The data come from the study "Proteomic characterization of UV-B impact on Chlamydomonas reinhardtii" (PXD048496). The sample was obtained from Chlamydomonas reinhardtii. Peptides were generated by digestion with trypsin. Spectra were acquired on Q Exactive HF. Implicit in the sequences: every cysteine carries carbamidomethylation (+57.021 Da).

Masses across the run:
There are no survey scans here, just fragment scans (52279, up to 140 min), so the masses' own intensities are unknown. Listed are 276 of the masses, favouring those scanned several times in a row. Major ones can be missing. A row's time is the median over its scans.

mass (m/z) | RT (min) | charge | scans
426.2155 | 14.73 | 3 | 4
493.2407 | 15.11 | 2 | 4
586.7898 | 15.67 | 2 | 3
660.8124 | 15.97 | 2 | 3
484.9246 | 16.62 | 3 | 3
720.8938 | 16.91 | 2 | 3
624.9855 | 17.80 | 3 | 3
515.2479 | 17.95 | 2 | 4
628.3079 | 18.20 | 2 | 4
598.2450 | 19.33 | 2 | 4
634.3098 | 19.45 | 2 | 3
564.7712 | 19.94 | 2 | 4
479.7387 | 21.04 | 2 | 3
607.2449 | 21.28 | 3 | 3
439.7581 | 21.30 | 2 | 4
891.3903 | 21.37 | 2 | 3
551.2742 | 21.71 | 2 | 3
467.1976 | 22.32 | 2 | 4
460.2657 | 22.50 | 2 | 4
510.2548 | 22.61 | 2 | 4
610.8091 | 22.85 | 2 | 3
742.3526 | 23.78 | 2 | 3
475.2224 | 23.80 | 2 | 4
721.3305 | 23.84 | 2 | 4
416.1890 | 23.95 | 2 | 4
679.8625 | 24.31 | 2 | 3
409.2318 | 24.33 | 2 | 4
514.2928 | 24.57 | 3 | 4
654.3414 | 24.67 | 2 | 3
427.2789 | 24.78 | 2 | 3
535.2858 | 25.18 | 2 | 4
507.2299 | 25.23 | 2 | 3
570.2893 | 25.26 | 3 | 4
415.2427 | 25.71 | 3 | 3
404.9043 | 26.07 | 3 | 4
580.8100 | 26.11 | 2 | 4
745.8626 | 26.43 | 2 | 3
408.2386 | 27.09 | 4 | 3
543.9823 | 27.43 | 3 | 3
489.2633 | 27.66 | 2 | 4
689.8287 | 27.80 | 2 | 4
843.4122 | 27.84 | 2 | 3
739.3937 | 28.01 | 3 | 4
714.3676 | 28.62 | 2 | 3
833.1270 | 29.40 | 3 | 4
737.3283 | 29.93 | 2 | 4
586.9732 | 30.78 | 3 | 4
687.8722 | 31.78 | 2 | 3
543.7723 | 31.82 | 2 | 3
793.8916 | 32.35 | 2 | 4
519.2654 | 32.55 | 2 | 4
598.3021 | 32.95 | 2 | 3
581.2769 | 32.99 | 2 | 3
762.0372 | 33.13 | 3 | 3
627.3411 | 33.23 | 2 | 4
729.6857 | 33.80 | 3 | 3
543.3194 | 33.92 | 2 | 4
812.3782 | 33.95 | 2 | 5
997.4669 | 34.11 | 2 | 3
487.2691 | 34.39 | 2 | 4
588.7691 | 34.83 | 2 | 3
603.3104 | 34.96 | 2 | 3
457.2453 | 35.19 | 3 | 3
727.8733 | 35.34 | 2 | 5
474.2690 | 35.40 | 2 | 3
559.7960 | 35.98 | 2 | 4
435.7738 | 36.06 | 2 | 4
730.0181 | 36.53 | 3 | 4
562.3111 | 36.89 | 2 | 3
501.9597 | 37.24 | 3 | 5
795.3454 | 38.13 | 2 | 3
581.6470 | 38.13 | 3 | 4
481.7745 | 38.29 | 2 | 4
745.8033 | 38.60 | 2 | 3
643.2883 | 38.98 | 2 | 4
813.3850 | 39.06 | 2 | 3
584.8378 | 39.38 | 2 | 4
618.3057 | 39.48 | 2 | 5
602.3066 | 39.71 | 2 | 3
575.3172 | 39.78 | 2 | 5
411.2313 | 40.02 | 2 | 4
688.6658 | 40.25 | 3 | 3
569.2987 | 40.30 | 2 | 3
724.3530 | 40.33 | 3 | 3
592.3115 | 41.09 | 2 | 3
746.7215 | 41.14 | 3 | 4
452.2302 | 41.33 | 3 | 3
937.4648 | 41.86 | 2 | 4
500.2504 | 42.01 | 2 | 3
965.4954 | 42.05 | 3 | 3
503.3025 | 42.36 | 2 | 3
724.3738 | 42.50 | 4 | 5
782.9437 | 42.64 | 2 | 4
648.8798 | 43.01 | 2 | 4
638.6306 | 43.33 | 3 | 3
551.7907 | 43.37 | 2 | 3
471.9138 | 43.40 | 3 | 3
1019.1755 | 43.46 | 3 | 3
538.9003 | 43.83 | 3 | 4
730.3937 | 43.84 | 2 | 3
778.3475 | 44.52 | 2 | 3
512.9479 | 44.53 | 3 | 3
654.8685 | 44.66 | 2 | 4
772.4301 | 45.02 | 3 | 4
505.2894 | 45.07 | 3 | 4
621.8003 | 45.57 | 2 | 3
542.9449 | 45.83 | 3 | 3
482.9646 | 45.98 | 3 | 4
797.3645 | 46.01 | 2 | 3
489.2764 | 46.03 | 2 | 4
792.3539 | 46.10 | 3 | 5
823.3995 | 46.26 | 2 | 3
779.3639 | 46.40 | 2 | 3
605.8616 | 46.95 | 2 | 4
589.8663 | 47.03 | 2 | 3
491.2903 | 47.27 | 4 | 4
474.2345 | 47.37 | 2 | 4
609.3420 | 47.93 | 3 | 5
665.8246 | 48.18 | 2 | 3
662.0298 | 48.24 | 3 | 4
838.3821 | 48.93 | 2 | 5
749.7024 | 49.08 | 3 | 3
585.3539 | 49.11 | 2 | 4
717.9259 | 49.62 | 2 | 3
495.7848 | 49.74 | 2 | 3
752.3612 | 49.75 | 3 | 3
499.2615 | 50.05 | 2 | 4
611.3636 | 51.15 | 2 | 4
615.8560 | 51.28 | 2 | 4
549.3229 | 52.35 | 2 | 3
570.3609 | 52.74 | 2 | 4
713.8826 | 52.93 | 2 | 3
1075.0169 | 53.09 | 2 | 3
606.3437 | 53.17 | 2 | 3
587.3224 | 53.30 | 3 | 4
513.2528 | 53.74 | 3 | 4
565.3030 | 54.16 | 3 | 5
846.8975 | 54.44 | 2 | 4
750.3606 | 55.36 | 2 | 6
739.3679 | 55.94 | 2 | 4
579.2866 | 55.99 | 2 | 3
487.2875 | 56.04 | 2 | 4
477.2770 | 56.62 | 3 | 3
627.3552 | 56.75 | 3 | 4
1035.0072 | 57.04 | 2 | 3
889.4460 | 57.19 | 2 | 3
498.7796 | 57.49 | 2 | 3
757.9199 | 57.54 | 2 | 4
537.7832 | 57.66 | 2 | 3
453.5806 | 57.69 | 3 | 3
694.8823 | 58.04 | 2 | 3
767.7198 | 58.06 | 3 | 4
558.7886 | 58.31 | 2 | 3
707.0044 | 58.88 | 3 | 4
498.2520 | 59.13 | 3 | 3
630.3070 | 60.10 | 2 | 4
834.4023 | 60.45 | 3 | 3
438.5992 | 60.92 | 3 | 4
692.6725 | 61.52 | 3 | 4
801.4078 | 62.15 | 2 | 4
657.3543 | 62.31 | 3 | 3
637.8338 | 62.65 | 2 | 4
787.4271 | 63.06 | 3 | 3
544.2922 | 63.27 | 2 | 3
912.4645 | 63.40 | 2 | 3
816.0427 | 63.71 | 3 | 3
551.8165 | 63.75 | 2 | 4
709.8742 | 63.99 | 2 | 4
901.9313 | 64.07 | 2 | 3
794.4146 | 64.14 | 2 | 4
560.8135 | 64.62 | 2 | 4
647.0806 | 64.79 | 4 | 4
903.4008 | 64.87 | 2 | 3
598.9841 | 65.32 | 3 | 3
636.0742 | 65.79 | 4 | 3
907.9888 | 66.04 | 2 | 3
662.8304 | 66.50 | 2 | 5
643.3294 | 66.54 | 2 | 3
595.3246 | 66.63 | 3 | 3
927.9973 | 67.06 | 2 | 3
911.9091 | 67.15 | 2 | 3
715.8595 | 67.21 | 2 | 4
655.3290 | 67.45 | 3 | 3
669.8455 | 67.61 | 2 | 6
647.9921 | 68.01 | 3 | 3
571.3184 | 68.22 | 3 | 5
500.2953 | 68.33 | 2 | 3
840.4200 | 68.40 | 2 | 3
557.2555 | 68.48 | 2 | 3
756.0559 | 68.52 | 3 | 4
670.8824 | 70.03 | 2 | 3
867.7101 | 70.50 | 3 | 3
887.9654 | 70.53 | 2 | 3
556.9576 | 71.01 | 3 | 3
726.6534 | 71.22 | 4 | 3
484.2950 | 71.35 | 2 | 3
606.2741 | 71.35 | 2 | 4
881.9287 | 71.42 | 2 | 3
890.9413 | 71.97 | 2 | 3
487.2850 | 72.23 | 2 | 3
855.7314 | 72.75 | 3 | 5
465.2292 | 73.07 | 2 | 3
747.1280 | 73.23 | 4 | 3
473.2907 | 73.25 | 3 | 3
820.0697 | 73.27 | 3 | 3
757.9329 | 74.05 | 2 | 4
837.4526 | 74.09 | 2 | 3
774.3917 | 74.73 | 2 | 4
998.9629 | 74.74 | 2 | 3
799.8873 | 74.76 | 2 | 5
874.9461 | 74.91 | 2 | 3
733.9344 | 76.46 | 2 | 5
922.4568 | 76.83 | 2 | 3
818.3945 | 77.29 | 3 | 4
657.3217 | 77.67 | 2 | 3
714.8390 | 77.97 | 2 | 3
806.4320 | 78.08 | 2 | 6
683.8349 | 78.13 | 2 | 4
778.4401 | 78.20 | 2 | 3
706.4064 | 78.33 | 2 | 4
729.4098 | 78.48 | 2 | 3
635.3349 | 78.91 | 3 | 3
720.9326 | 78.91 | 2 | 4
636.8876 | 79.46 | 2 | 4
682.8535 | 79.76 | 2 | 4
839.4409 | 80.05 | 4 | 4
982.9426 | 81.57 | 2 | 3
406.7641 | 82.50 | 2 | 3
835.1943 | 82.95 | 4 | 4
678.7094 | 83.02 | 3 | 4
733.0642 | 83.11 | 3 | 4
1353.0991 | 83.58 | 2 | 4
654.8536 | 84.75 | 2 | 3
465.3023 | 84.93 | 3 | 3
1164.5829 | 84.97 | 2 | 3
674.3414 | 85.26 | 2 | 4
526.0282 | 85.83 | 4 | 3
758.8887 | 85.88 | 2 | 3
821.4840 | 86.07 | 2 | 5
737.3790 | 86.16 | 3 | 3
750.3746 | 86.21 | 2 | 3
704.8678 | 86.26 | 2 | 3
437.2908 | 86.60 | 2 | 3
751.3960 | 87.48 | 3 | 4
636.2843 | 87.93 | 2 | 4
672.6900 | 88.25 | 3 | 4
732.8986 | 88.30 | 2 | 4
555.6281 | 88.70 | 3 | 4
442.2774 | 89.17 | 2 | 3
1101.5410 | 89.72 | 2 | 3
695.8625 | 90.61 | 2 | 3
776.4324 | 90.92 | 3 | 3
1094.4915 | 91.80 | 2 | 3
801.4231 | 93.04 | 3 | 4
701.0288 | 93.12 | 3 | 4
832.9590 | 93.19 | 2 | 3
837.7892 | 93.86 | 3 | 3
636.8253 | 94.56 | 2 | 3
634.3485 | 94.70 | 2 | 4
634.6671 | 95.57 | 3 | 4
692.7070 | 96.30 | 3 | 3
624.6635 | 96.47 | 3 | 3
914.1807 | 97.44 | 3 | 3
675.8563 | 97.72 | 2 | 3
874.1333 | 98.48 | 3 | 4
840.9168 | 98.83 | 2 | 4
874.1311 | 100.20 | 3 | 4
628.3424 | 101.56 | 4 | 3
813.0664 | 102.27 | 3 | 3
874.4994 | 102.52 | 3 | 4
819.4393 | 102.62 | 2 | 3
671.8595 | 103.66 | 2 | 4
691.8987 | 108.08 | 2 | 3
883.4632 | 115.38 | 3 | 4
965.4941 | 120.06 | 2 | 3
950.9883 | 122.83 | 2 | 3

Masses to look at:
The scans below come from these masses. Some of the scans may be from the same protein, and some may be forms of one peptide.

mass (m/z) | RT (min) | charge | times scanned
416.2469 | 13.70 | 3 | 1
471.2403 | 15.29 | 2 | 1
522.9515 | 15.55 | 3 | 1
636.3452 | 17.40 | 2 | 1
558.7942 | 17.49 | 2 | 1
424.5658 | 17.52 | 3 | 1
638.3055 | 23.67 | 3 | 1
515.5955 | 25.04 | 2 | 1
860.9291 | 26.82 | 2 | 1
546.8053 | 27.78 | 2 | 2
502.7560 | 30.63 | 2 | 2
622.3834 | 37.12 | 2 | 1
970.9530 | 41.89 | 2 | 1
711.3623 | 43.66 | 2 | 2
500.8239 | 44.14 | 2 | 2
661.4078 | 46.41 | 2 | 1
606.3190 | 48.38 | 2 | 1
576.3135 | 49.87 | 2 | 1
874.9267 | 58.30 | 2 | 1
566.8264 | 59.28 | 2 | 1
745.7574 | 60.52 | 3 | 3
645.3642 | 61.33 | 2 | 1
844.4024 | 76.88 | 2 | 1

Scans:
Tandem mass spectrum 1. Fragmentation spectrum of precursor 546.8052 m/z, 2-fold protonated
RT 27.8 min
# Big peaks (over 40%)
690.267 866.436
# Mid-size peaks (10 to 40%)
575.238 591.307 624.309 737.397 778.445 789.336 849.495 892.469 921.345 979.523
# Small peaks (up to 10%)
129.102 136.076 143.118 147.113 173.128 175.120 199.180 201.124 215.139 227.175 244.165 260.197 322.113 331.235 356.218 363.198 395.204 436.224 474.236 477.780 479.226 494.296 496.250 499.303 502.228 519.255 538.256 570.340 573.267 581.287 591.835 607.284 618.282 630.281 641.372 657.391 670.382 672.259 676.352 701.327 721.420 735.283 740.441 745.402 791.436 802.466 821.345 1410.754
Explained peaks:
  175.120 y1
  395.204 y3
  496.250 y4
  624.309 y5
  737.397 y6
  866.436 y7
  979.523 y8
  227.175 b2
  356.218 b3
  479.226 y4-NH3
  607.284 y5-NH3
  199.180 a2
  136.076 imm. Y
Top hit: LLEIQTGYR
Confidence in the match: 0.99
Protein: TPM domain-containing protein (CHLRE_03g182150v5, A8JH60)
Likely also present: DRSTDDVAGNLYAIK (3+), giving y1 147.113, y2 260.197, y3 331.235, y4 494.296, b6 690.267, y6 721.420, y7 778.445, b7 789.336

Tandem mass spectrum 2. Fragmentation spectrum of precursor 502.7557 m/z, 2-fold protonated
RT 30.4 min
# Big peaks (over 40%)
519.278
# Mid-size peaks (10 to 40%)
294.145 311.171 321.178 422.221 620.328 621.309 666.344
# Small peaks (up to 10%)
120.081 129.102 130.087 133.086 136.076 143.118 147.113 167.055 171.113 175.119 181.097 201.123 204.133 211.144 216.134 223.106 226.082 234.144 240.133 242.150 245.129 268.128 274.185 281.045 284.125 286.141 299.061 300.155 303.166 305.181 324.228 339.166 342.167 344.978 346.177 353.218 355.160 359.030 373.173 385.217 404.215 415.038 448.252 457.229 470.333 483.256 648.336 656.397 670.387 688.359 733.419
Explained peaks:
  147.113 y1
  234.144 y2
  321.178 y3
  422.221 y4
  519.278 y5
  666.344 y6
  226.082 b2
  339.166 b3
  129.102 y1-H2O
  130.087 y1-NH3
  216.134 y2-H2O
  303.166 y3-H2O
  404.215 y4-H2O
  648.336 y6-H2O
  311.171 a3
  245.129 FP internal
  268.128 PTS-H2O internal
  286.141 PTS internal
  346.177 FPT internal
  373.173 PTSS internal
  120.081 imm. F
Top hit: [Gln->pyro-Glu]-QNIFPTSSK
Confidence in the match: 0.99
Protein: Uncharacterized protein (CHLRE_03g164300v5, A0A2K3DWM2)

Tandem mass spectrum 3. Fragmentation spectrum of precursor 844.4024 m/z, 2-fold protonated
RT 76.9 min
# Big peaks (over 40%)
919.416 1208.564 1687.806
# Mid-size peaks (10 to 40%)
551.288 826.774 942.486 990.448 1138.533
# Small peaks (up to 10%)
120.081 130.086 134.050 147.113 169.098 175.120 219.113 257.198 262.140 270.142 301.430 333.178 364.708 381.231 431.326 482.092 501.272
Explained peaks:
  147.113 y1
  262.140 y2
  333.178 y3
  551.288 y5
  919.416 b7
  990.448 b8
  1208.564 b10
  130.086 y1-NH3
  1687.806 parent
  219.113 AF internal
  120.081 imm. F
Top hit: [Formyl]-RLEFETDAFAFADK
Confidence in the match: 0.65
Protein: TPM domain-containing protein (CHLRE_03g182150v5, A8JH60), if the peptide is right

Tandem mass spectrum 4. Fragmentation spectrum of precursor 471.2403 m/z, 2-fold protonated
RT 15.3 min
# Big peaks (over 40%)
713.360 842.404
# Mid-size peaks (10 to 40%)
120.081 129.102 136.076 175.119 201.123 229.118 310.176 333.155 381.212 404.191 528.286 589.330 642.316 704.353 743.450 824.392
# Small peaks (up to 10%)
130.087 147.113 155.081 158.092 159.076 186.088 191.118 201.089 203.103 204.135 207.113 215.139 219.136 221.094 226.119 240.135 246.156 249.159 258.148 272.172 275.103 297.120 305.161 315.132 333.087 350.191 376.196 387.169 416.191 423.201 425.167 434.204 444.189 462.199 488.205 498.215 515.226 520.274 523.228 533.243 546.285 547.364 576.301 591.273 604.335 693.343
Explained peaks:
  147.113 y1
  310.176 y2
  381.212 y3
  528.286 y4
  642.316 y5
  713.360 y6
  842.404 y7
  229.118 b2
  129.102 y1-H2O
  130.087 y1-NH3
  824.392 y7-H2O
  201.123 a2
  158.092 AN-CO internal
  186.088 AN internal
  297.120 EAN-H2O internal
  315.132 EAN internal
  333.155 ANF internal
  404.191 ANFA internal
  462.199 EANF internal
  120.081 imm. F
  136.076 imm. Y
Top hit: VEANFAYK
Confidence in the match: 0.99
Protein: ATP synthase epsilon chain, chloroplastic (atpE, P07891)

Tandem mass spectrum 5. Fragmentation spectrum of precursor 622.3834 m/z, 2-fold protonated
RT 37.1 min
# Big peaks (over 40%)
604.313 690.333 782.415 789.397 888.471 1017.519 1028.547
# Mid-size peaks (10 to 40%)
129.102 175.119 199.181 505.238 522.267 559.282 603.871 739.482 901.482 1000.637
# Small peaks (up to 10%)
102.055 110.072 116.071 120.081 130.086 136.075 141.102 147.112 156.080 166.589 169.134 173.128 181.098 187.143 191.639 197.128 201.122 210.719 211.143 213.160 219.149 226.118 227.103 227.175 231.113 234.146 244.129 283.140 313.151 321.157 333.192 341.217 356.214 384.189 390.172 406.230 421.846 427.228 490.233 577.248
Explained peaks:
  147.112 y1
  234.146 y2
  406.230 y4
  1000.637 y10
  244.129 b2
  739.482 b7
  129.102 y1-H2O
  130.086 y1-NH3
  226.118 b2-H2O
  227.103 b2-NH3
  283.140 b3-H2O
Top hit: DKGLLLVVTASK
Confidence in the match: 0.90
Protein: TPM domain-containing protein (CHLRE_03g182150v5, A8JH60)
Likely also present: LLEVVLQNCR (2+), giving y1 175.119, b2 227.175, y4 577.248, y5 690.333, y7 888.471, y8 1017.519

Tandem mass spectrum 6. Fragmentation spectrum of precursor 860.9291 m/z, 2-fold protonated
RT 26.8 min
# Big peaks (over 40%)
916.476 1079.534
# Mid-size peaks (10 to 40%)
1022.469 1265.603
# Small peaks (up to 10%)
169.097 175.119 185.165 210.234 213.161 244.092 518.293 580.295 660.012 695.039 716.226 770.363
Explained peaks:
  518.293 y5
  916.476 y9
  1079.534 y10
  1265.603 y11
  213.161 b2
  185.165 a2
  244.092 EN internal
Top hit: VLENWYPTAEAGKDK
Confidence in the match: 0.90
Protein: TPM domain-containing protein (CHLRE_03g182150v5, A8JH60)

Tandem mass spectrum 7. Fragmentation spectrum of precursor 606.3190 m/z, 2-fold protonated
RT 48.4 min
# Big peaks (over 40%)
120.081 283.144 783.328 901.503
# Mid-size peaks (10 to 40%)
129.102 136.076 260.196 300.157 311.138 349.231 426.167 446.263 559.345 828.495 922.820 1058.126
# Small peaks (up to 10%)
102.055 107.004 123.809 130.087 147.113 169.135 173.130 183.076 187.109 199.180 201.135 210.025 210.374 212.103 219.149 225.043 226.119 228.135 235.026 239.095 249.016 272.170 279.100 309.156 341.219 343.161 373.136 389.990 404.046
Explained peaks:
  147.113 y1
  260.196 y2
  446.263 y4
  559.345 y5
  901.503 y8
  311.138 b2
  426.167 b3
  129.102 y1-H2O
  130.087 y1-NH3
  283.144 a2
  228.135 VQ internal
  279.100 YD internal
  300.157 LGE internal
  341.219 VQL internal
  343.161 DVQ internal
  102.055 imm. E
  120.081 imm. F
  136.076 imm. Y
Top hit: FYDVQLGELK
Confidence in the match: 0.99
Protein: Small-subunit processome Utp12 domain-containing protein (CHLRE_12g538500v5, A0A2K3D5C1)

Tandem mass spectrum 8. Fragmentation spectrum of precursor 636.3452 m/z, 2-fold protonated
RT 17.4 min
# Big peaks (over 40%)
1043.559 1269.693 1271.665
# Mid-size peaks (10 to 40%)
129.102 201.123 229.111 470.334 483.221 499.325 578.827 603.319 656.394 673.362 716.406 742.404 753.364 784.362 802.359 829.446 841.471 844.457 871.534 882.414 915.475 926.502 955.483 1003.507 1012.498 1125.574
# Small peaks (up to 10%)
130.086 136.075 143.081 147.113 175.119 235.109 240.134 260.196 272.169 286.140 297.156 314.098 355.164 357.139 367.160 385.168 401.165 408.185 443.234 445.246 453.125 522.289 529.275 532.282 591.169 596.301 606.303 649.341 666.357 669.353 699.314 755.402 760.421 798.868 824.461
Explained peaks:
  147.113 y1
  260.196 y2
  470.334 y4
  656.394 y6
  871.534 y8
  1043.559 y10
  522.289 y10^2
  578.827 y11^2
  286.140 b3
  401.165 b4
  802.359 b8
  1012.498 b10
  1125.574 b11
  129.102 y1-H2O
  130.086 y1-NH3
  784.362 b8-H2O
  201.123 a2
Top hit: DLGDSKGEPLLK
Confidence in the match: 0.99
Protein: ATP syntase-associated protein ASA1 (Asa1, Q85KI7)

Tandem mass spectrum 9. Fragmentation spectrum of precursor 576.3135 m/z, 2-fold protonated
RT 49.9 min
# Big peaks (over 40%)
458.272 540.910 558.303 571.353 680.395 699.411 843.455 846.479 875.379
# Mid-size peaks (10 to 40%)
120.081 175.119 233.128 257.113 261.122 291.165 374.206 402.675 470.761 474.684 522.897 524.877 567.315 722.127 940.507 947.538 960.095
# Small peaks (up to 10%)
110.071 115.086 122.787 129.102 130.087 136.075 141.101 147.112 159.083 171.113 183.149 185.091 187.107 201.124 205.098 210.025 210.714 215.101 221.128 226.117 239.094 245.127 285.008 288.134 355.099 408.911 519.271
Explained peaks:
  175.119 y1
  458.272 y4
  571.353 y5
  699.411 y6
  846.479 y7
  947.538 y8
  205.098 b2
  245.127 y2-NH3
  288.134 b3-H2O
  567.315 parent-H2O^2
  120.081 imm. F
Top hit: FGTFQLPVSR
Confidence in the match: 0.99
Protein: Selenoprotein O (CHLRE_16g648900v5, A0A2K3CSS8)

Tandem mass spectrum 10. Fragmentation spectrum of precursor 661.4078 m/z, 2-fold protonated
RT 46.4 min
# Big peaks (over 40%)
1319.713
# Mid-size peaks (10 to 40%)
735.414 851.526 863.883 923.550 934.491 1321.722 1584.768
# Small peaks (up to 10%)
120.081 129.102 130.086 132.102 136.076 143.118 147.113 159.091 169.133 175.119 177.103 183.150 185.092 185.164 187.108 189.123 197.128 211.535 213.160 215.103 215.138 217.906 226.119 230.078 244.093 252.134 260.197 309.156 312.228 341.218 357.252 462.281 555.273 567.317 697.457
Explained peaks:
  147.113 y1
  260.197 y2
  357.252 y3
  697.457 y7
  923.550 y9
  462.281 y9^2
  213.160 b2
  312.228 b3
  129.102 y1-H2O
  130.086 y1-NH3
  185.164 a2
Top hit: VLVSPEVAAVPLK
Confidence in the match: 0.99
Protein: ATP syntase-associated protein ASA1 (Asa1, Q85KI7)

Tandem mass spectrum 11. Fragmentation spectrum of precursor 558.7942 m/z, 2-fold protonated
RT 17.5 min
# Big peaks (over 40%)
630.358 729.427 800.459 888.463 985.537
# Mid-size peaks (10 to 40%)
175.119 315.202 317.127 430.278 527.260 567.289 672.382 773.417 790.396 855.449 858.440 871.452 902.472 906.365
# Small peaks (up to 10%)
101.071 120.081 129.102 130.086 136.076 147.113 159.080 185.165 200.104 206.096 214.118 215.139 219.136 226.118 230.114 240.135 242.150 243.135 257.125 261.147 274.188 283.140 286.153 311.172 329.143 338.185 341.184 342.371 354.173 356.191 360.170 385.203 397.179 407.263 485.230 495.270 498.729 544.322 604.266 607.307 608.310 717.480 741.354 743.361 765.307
Explained peaks:
  175.119 y1
  430.278 y4
  630.358 y6
  729.427 y7
  800.459 y8
  985.537 y10
  317.127 b3
  200.104 QA internal
  242.150 AVA internal
  257.125 GQA internal
  356.191 GQAV internal
  101.071 imm. Q
Top hit: MGQAVAEAALR
Confidence in the match: 0.99
Protein: 4-hydroxy-tetrahydrodipicolinate reductase (CHLRE_14g627850v5, A0A2K3CYH1)

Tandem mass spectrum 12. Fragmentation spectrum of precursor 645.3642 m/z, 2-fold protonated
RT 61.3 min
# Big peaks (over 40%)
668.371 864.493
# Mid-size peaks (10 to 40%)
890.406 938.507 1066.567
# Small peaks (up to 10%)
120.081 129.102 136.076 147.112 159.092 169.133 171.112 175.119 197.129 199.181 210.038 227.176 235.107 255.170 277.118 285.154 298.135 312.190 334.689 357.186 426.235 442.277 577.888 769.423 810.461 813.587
Explained peaks:
  175.119 y1
  442.277 y4
  668.371 y6
  334.689 y6^2
  864.493 y8
  255.170 b2
  312.190 b3
  426.235 b4
  227.176 a2
  169.133 PV-CO internal
  171.112 LG internal
  197.129 PV internal
  285.154 LGN internal
Top hit: [Formyl]-LLGNPVPEAPVR
Confidence in the match: 0.90
Protein: TPM domain-containing protein (CHLRE_03g182150v5, A8JH60)

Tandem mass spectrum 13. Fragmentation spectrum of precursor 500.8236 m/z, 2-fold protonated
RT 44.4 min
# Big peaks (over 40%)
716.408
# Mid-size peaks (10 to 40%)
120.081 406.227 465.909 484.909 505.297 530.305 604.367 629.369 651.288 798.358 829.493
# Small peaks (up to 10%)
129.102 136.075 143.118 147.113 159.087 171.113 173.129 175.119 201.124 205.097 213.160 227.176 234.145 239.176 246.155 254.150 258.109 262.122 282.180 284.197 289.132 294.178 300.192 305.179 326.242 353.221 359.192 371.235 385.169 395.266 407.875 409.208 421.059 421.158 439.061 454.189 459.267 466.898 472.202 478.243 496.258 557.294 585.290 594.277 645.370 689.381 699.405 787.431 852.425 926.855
Against scan 5, the neutral mass is about 243.12 Da lighter. Shared peaks include scan 5's y1, y2 and y4.
Explained peaks:
  147.113 y1
  234.145 y2
  305.179 y3
  406.227 y4
  505.297 y5
  604.367 y6
  171.113 b2
  284.197 b3
  129.102 y1-H2O
  143.118 a2
Top hit: GLLLVVTASK
Confidence in the match: 0.99
Protein: TPM domain-containing protein (CHLRE_03g182150v5, A8JH60)
Likely also present: GLLSVGNLRA (2+), giving y2 246.155, y5 530.305, y6 629.369, y7 716.408, y8 829.493

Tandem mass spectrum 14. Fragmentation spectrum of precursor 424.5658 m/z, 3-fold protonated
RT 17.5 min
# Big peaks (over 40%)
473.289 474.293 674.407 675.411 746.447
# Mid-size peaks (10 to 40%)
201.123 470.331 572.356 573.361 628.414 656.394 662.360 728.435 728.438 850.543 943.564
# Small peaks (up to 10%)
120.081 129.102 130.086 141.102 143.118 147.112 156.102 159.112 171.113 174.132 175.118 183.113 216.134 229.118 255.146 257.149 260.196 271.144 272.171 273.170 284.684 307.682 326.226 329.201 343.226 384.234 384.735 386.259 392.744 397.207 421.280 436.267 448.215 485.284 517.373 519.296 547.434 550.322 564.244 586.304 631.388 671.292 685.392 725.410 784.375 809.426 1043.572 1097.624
Same neutral mass as scan 8, in a different charge state and at about the same time. Shared peaks include scan 8's y1, y2, y4, y6 and y10.
Explained peaks:
  147.112 y1
  260.196 y2
  470.331 y4
  656.394 y6
  392.744 y7^2
  436.267 y8^2
  1043.572 y10
  229.118 b2
  129.102 y1-H2O
  130.086 y1-NH3
  384.234 y7-NH3^2
  201.123 a2
Top hit: DLGDSKGEPLLK
Confidence in the match: 0.90
Protein: ATP syntase-associated protein ASA1 (Asa1, Q85KI7)

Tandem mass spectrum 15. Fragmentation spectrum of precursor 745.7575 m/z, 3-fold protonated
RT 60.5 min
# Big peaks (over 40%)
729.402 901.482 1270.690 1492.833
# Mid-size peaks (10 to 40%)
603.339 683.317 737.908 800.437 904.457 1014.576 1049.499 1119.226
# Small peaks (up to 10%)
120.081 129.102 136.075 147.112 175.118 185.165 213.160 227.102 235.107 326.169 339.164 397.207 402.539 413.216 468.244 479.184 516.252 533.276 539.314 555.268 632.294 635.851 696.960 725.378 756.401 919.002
Compared with scan 10, this peptide measures about 913.45 Da heavier. The peaks in common include that scan's b2 and y1. Moved by the same mass, divided by the ion's charge: scan 10's y3 to 1270.690 (y12 here), y9^2 to 919.002 (y18^2 here).
Explained peaks:
  147.112 y1
  603.339 y6
  1270.690 y12
  635.851 y12^2
  919.002 y18^2
  213.160 b2
  129.102 y1-H2O
  185.165 a2
  326.169 PEV internal
  397.207 PEVA internal
  468.244 PEVAA internal
Top hit: VLVSPEVAAVPLKDVDGQLASK
Confidence in the match: 0.60
Protein: ATP syntase-associated protein ASA1 (Asa1, Q85KI7), if the peptide is right

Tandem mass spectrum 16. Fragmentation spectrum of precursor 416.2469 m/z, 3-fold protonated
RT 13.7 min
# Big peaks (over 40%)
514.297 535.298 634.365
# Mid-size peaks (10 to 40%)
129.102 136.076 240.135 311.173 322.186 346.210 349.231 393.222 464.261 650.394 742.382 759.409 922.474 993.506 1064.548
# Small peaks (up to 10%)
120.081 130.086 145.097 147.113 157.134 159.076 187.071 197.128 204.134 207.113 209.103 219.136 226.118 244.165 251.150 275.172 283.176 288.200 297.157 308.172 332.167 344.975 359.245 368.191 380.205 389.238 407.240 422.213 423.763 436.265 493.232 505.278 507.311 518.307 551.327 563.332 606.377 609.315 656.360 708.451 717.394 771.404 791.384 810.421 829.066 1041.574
Explained peaks:
  147.113 y1
  204.134 y2
  275.172 y3
  346.210 y4
  514.297 y6
  209.103 b2
  322.186 b3
  393.222 b4
  464.261 b5
  535.298 b6
  634.365 b7
  129.102 y1-H2O
  130.086 y1-NH3
  436.265 a5
  197.128 VP internal
  240.135 PAA internal
  251.150 HI internal
  311.173 PAAA internal
  368.191 PAAAG internal
Top hit: AHIAAAVVPAAAGK
Confidence in the match: 0.99
Protein: Flavanone 4-reductase (CHLRE_13g569350v5, A0A2K3CZN9)

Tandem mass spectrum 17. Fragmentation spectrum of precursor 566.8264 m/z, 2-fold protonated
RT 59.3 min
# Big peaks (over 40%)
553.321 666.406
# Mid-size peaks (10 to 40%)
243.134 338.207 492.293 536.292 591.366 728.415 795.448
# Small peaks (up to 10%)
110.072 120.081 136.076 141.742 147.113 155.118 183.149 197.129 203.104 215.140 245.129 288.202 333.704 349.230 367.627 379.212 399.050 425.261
Explained peaks:
  288.202 y2
  425.261 y3
  553.321 y5
  666.406 y6
  333.704 y6^2
  795.448 y7
  338.207 b3
  536.292 y5-NH3
  197.129 a2
  215.140 LE-CO internal
  243.134 LE internal
  110.072 imm. H
Top hit: [Gln->pyro-Glu]-QLLELGAHIR
Confidence in the match: 0.99
Protein: Flavanone 4-reductase (CHLRE_13g569350v5, A0A2K3CZN9)

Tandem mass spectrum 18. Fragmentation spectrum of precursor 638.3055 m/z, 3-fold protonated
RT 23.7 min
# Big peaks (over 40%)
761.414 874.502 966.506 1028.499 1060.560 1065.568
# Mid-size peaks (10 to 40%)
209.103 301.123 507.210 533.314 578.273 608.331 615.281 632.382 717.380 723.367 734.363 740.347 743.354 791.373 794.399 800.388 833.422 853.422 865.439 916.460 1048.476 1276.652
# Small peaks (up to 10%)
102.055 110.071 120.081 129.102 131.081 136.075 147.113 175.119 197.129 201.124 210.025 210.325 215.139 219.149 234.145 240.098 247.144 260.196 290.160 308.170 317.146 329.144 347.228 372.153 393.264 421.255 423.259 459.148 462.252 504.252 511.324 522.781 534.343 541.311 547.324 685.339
Explained peaks:
  147.113 y1
  260.196 y2
  423.259 y3
  608.331 y5
  723.367 y6
  794.399 y7
  865.439 y8
  791.373 b7
  1048.476 b9
  129.102 y1-H2O
  131.081 a2
  102.055 imm. E
  120.081 imm. F
  136.075 imm. Y
Top hit: SAEFRAEQEAADNAYLK
Confidence in the match: 0.99
Protein: ATP syntase-associated protein ASA1 (Asa1, Q85KI7)

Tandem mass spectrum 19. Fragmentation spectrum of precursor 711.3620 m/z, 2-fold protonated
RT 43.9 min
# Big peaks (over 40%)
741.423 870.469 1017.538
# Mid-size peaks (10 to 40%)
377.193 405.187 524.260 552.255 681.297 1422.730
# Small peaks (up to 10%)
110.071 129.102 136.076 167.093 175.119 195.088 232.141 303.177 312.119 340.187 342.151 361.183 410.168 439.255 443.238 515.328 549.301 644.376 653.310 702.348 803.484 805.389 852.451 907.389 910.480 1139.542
Explained peaks:
  175.119 y1
  232.141 y2
  303.177 y3
  515.328 y5
  644.376 y6
  741.423 y7
  870.469 y8
  1017.538 y9
  405.187 b4
  552.255 b5
  681.297 b6
  907.389 b8
  852.451 y8-H2O
  377.193 a4
  524.260 a5
  702.348 parent-H2O^2
  167.093 GH-CO internal
  195.088 GH internal
  340.187 PEL internal
  439.255 PELV internal
  110.071 imm. H
Top hit: [Gln->pyro-Glu]-QVGHFEPELVAGR
Confidence in the match: 0.99
Protein: ATP syntase-associated protein ASA1 (Asa1, Q85KI7)

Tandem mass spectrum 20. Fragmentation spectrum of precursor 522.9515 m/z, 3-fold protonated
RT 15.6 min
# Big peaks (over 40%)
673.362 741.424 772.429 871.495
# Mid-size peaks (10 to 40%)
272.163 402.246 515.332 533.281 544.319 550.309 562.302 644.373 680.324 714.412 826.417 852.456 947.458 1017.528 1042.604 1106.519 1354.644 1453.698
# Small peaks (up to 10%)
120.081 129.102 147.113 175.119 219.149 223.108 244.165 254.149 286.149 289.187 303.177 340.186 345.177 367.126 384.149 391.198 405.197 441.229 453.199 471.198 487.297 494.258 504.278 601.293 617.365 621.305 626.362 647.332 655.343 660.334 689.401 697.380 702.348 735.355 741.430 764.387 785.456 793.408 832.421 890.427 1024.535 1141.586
Against scan 19, the neutral mass is about 145.12 Da heavier. Shared peaks include scan 19's y1, y3, y5, y6, y7 and y9. Moved by the same mass: that scan's b4 to 550.309 (b5 here), b5 to 697.380 (b6 here), b6 to 826.417 (b7 here).
Explained peaks:
  175.119 y1
  303.177 y3
  402.246 y4
  515.332 y5
  644.373 y6
  741.424 y7
  1017.528 y9
  550.309 b5
  697.380 b6
  826.417 b7
  286.149 y3-NH3
  626.362 y6-H2O
  852.456 y8-H2O
  647.332 y12-NH3^2
  120.081 b2-H2O^2
  533.281 b5-NH3
  340.186 b6-H2O^2
  405.197 b7-NH3^2
  471.198 GHFE internal
Top hit: KQVGHFEPELVAGR
Confidence in the match: 0.99
Protein: ATP syntase-associated protein ASA1 (Asa1, Q85KI7)

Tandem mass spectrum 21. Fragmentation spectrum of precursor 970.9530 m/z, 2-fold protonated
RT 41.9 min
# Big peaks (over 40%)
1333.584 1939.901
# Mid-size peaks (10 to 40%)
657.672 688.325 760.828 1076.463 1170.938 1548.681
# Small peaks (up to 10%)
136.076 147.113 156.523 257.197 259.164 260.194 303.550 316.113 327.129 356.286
Explained peaks:
  147.113 y1
  260.194 y2
  316.113 b3
  1076.463 b9
  136.076 imm. Y
Top hit: [Formyl]-SAEFRAEQEAADNAYLK
Confidence in the match: 0.40
Protein: ATP syntase-associated protein ASA1 (Asa1, Q85KI7), if the peptide is right

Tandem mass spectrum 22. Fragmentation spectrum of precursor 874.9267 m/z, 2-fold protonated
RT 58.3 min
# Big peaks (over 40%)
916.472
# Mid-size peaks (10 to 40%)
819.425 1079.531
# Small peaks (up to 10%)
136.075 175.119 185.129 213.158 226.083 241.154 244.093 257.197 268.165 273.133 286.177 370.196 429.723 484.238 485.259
Explained peaks:
  819.425 y8
  916.472 y9
  1079.531 y10
  241.154 b2
  370.196 b3
  484.238 b4
  213.158 a2
  226.083 EN-H2O internal
  244.093 EN internal
  136.075 imm. Y
Top hit: [Formyl]-VLENWYPTAEAGKDK
Confidence in the match: 0.35
Protein: TPM domain-containing protein (CHLRE_03g182150v5, A8JH60), if the peptide is right

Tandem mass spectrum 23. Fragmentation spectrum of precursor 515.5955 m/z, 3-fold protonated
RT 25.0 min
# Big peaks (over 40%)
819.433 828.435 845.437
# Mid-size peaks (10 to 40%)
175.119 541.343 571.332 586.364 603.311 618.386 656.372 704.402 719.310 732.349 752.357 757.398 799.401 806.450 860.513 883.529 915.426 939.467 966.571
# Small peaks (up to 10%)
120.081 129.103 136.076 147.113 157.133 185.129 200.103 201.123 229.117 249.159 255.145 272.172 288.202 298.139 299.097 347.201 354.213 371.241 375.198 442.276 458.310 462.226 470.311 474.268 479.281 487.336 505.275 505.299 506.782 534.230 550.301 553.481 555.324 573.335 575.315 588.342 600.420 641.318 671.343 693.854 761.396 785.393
Explained peaks:
  175.119 y1
  272.172 y2
  442.276 y4
  541.343 y5
  656.372 y6
  505.275 y10^2
  534.230 b4
  719.310 b6
  255.145 y2-NH3
  806.450 y8-H2O
  120.081 imm. F
Top hit: DRFDANPADVVAPR with an M+2 precursor
Confidence in the match: 0.98
Protein: Rubisco LSMT substrate-binding domain-containing protein (CHLRE_14g613134v5, A0A2K3CXD6)

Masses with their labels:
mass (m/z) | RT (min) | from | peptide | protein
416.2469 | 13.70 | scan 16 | AHIAAAVVPAAAGK | Flavanone 4-reductase (A0A2K3CZN9)
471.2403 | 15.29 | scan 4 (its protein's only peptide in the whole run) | VEANFAYK | atpE (rests on one peptide)
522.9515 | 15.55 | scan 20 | KQVGHFEPELVAGR | Asa1
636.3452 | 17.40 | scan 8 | DLGDSKGEPLLK | Asa1
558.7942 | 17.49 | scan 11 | MGQAVAEAALR | 4-hydroxy-tetrahydrodipicolinate reductase (A0A2K3CYH1)
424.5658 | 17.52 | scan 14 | DLGDSKGEPLLK | Asa1
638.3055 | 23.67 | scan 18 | SAEFRAEQEAADNAYLK | Asa1
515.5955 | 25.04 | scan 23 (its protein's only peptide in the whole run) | DRFDANPADVVAPR with an M+2 precursor | Rubisco LSMT substrate-binding domain-containing protein (A0A2K3CXD6) (rests on one peptide)
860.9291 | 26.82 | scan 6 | VLENWYPTAEAGKDK | TPM domain-containing protein (A8JH60)
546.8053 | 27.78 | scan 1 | LLEIQTGYR | TPM domain-containing protein (A8JH60)
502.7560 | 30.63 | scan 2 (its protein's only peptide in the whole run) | [Gln->pyro-Glu]-QNIFPTSSK | Uncharacterized protein (A0A2K3DWM2) (rests on one peptide)
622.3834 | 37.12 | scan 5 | DKGLLLVVTASK | TPM domain-containing protein (A8JH60)
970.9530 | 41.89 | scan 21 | [Formyl]-SAEFRAEQEAADNAYLK (only a guess) | Asa1, if the peptide is right
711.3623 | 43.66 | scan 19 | [Gln->pyro-Glu]-QVGHFEPELVAGR | Asa1
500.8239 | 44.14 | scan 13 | GLLLVVTASK | TPM domain-containing protein (A8JH60)
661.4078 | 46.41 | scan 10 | VLVSPEVAAVPLK | Asa1
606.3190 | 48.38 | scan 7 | FYDVQLGELK | Small-subunit processome Utp12 domain-containing protein (A0A2K3D5C1)
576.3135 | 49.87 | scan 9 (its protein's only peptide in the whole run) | FGTFQLPVSR | Selenoprotein O (A0A2K3CSS8) (rests on one peptide)
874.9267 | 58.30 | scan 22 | [Formyl]-VLENWYPTAEAGKDK (only a guess) | TPM domain-containing protein (A8JH60), if the peptide is right
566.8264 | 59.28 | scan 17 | [Gln->pyro-Glu]-QLLELGAHIR | Flavanone 4-reductase (A0A2K3CZN9)
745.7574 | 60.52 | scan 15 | VLVSPEVAAVPLKDVDGQLASK (uncertain) | Asa1, if the peptide is right
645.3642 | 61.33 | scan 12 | [Formyl]-LLGNPVPEAPVR | TPM domain-containing protein (A8JH60)
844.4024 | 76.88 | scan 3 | [Formyl]-RLEFETDAFAFADK (uncertain) | TPM domain-containing protein (A8JH60), if the peptide is right

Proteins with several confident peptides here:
- Scans 1, 5, 6, 12 and 13: 5 peptides of TPM domain-containing protein (CHLRE_03g182150v5, A8JH60). These scans cover residues 99-107, 129-153 and 204-215 of its 263 residues. Scans 3 and 22 may belong here too.
- Scans 8, 10, 14, 18, 19 and 20: 5 peptides of ATP syntase-associated protein ASA1 (Asa1, Q85KI7). These scans cover residues 70-81, 222-234, 406-422 and 561-574 of its 576 residues. Scans 15 and 21 may belong here too.
- Scans 16 and 17: 2 peptides of Flavanone 4-reductase (CHLRE_13g569350v5, A0A2K3CZN9). These scans cover residues 35-44 and 256-269 of its 367 residues.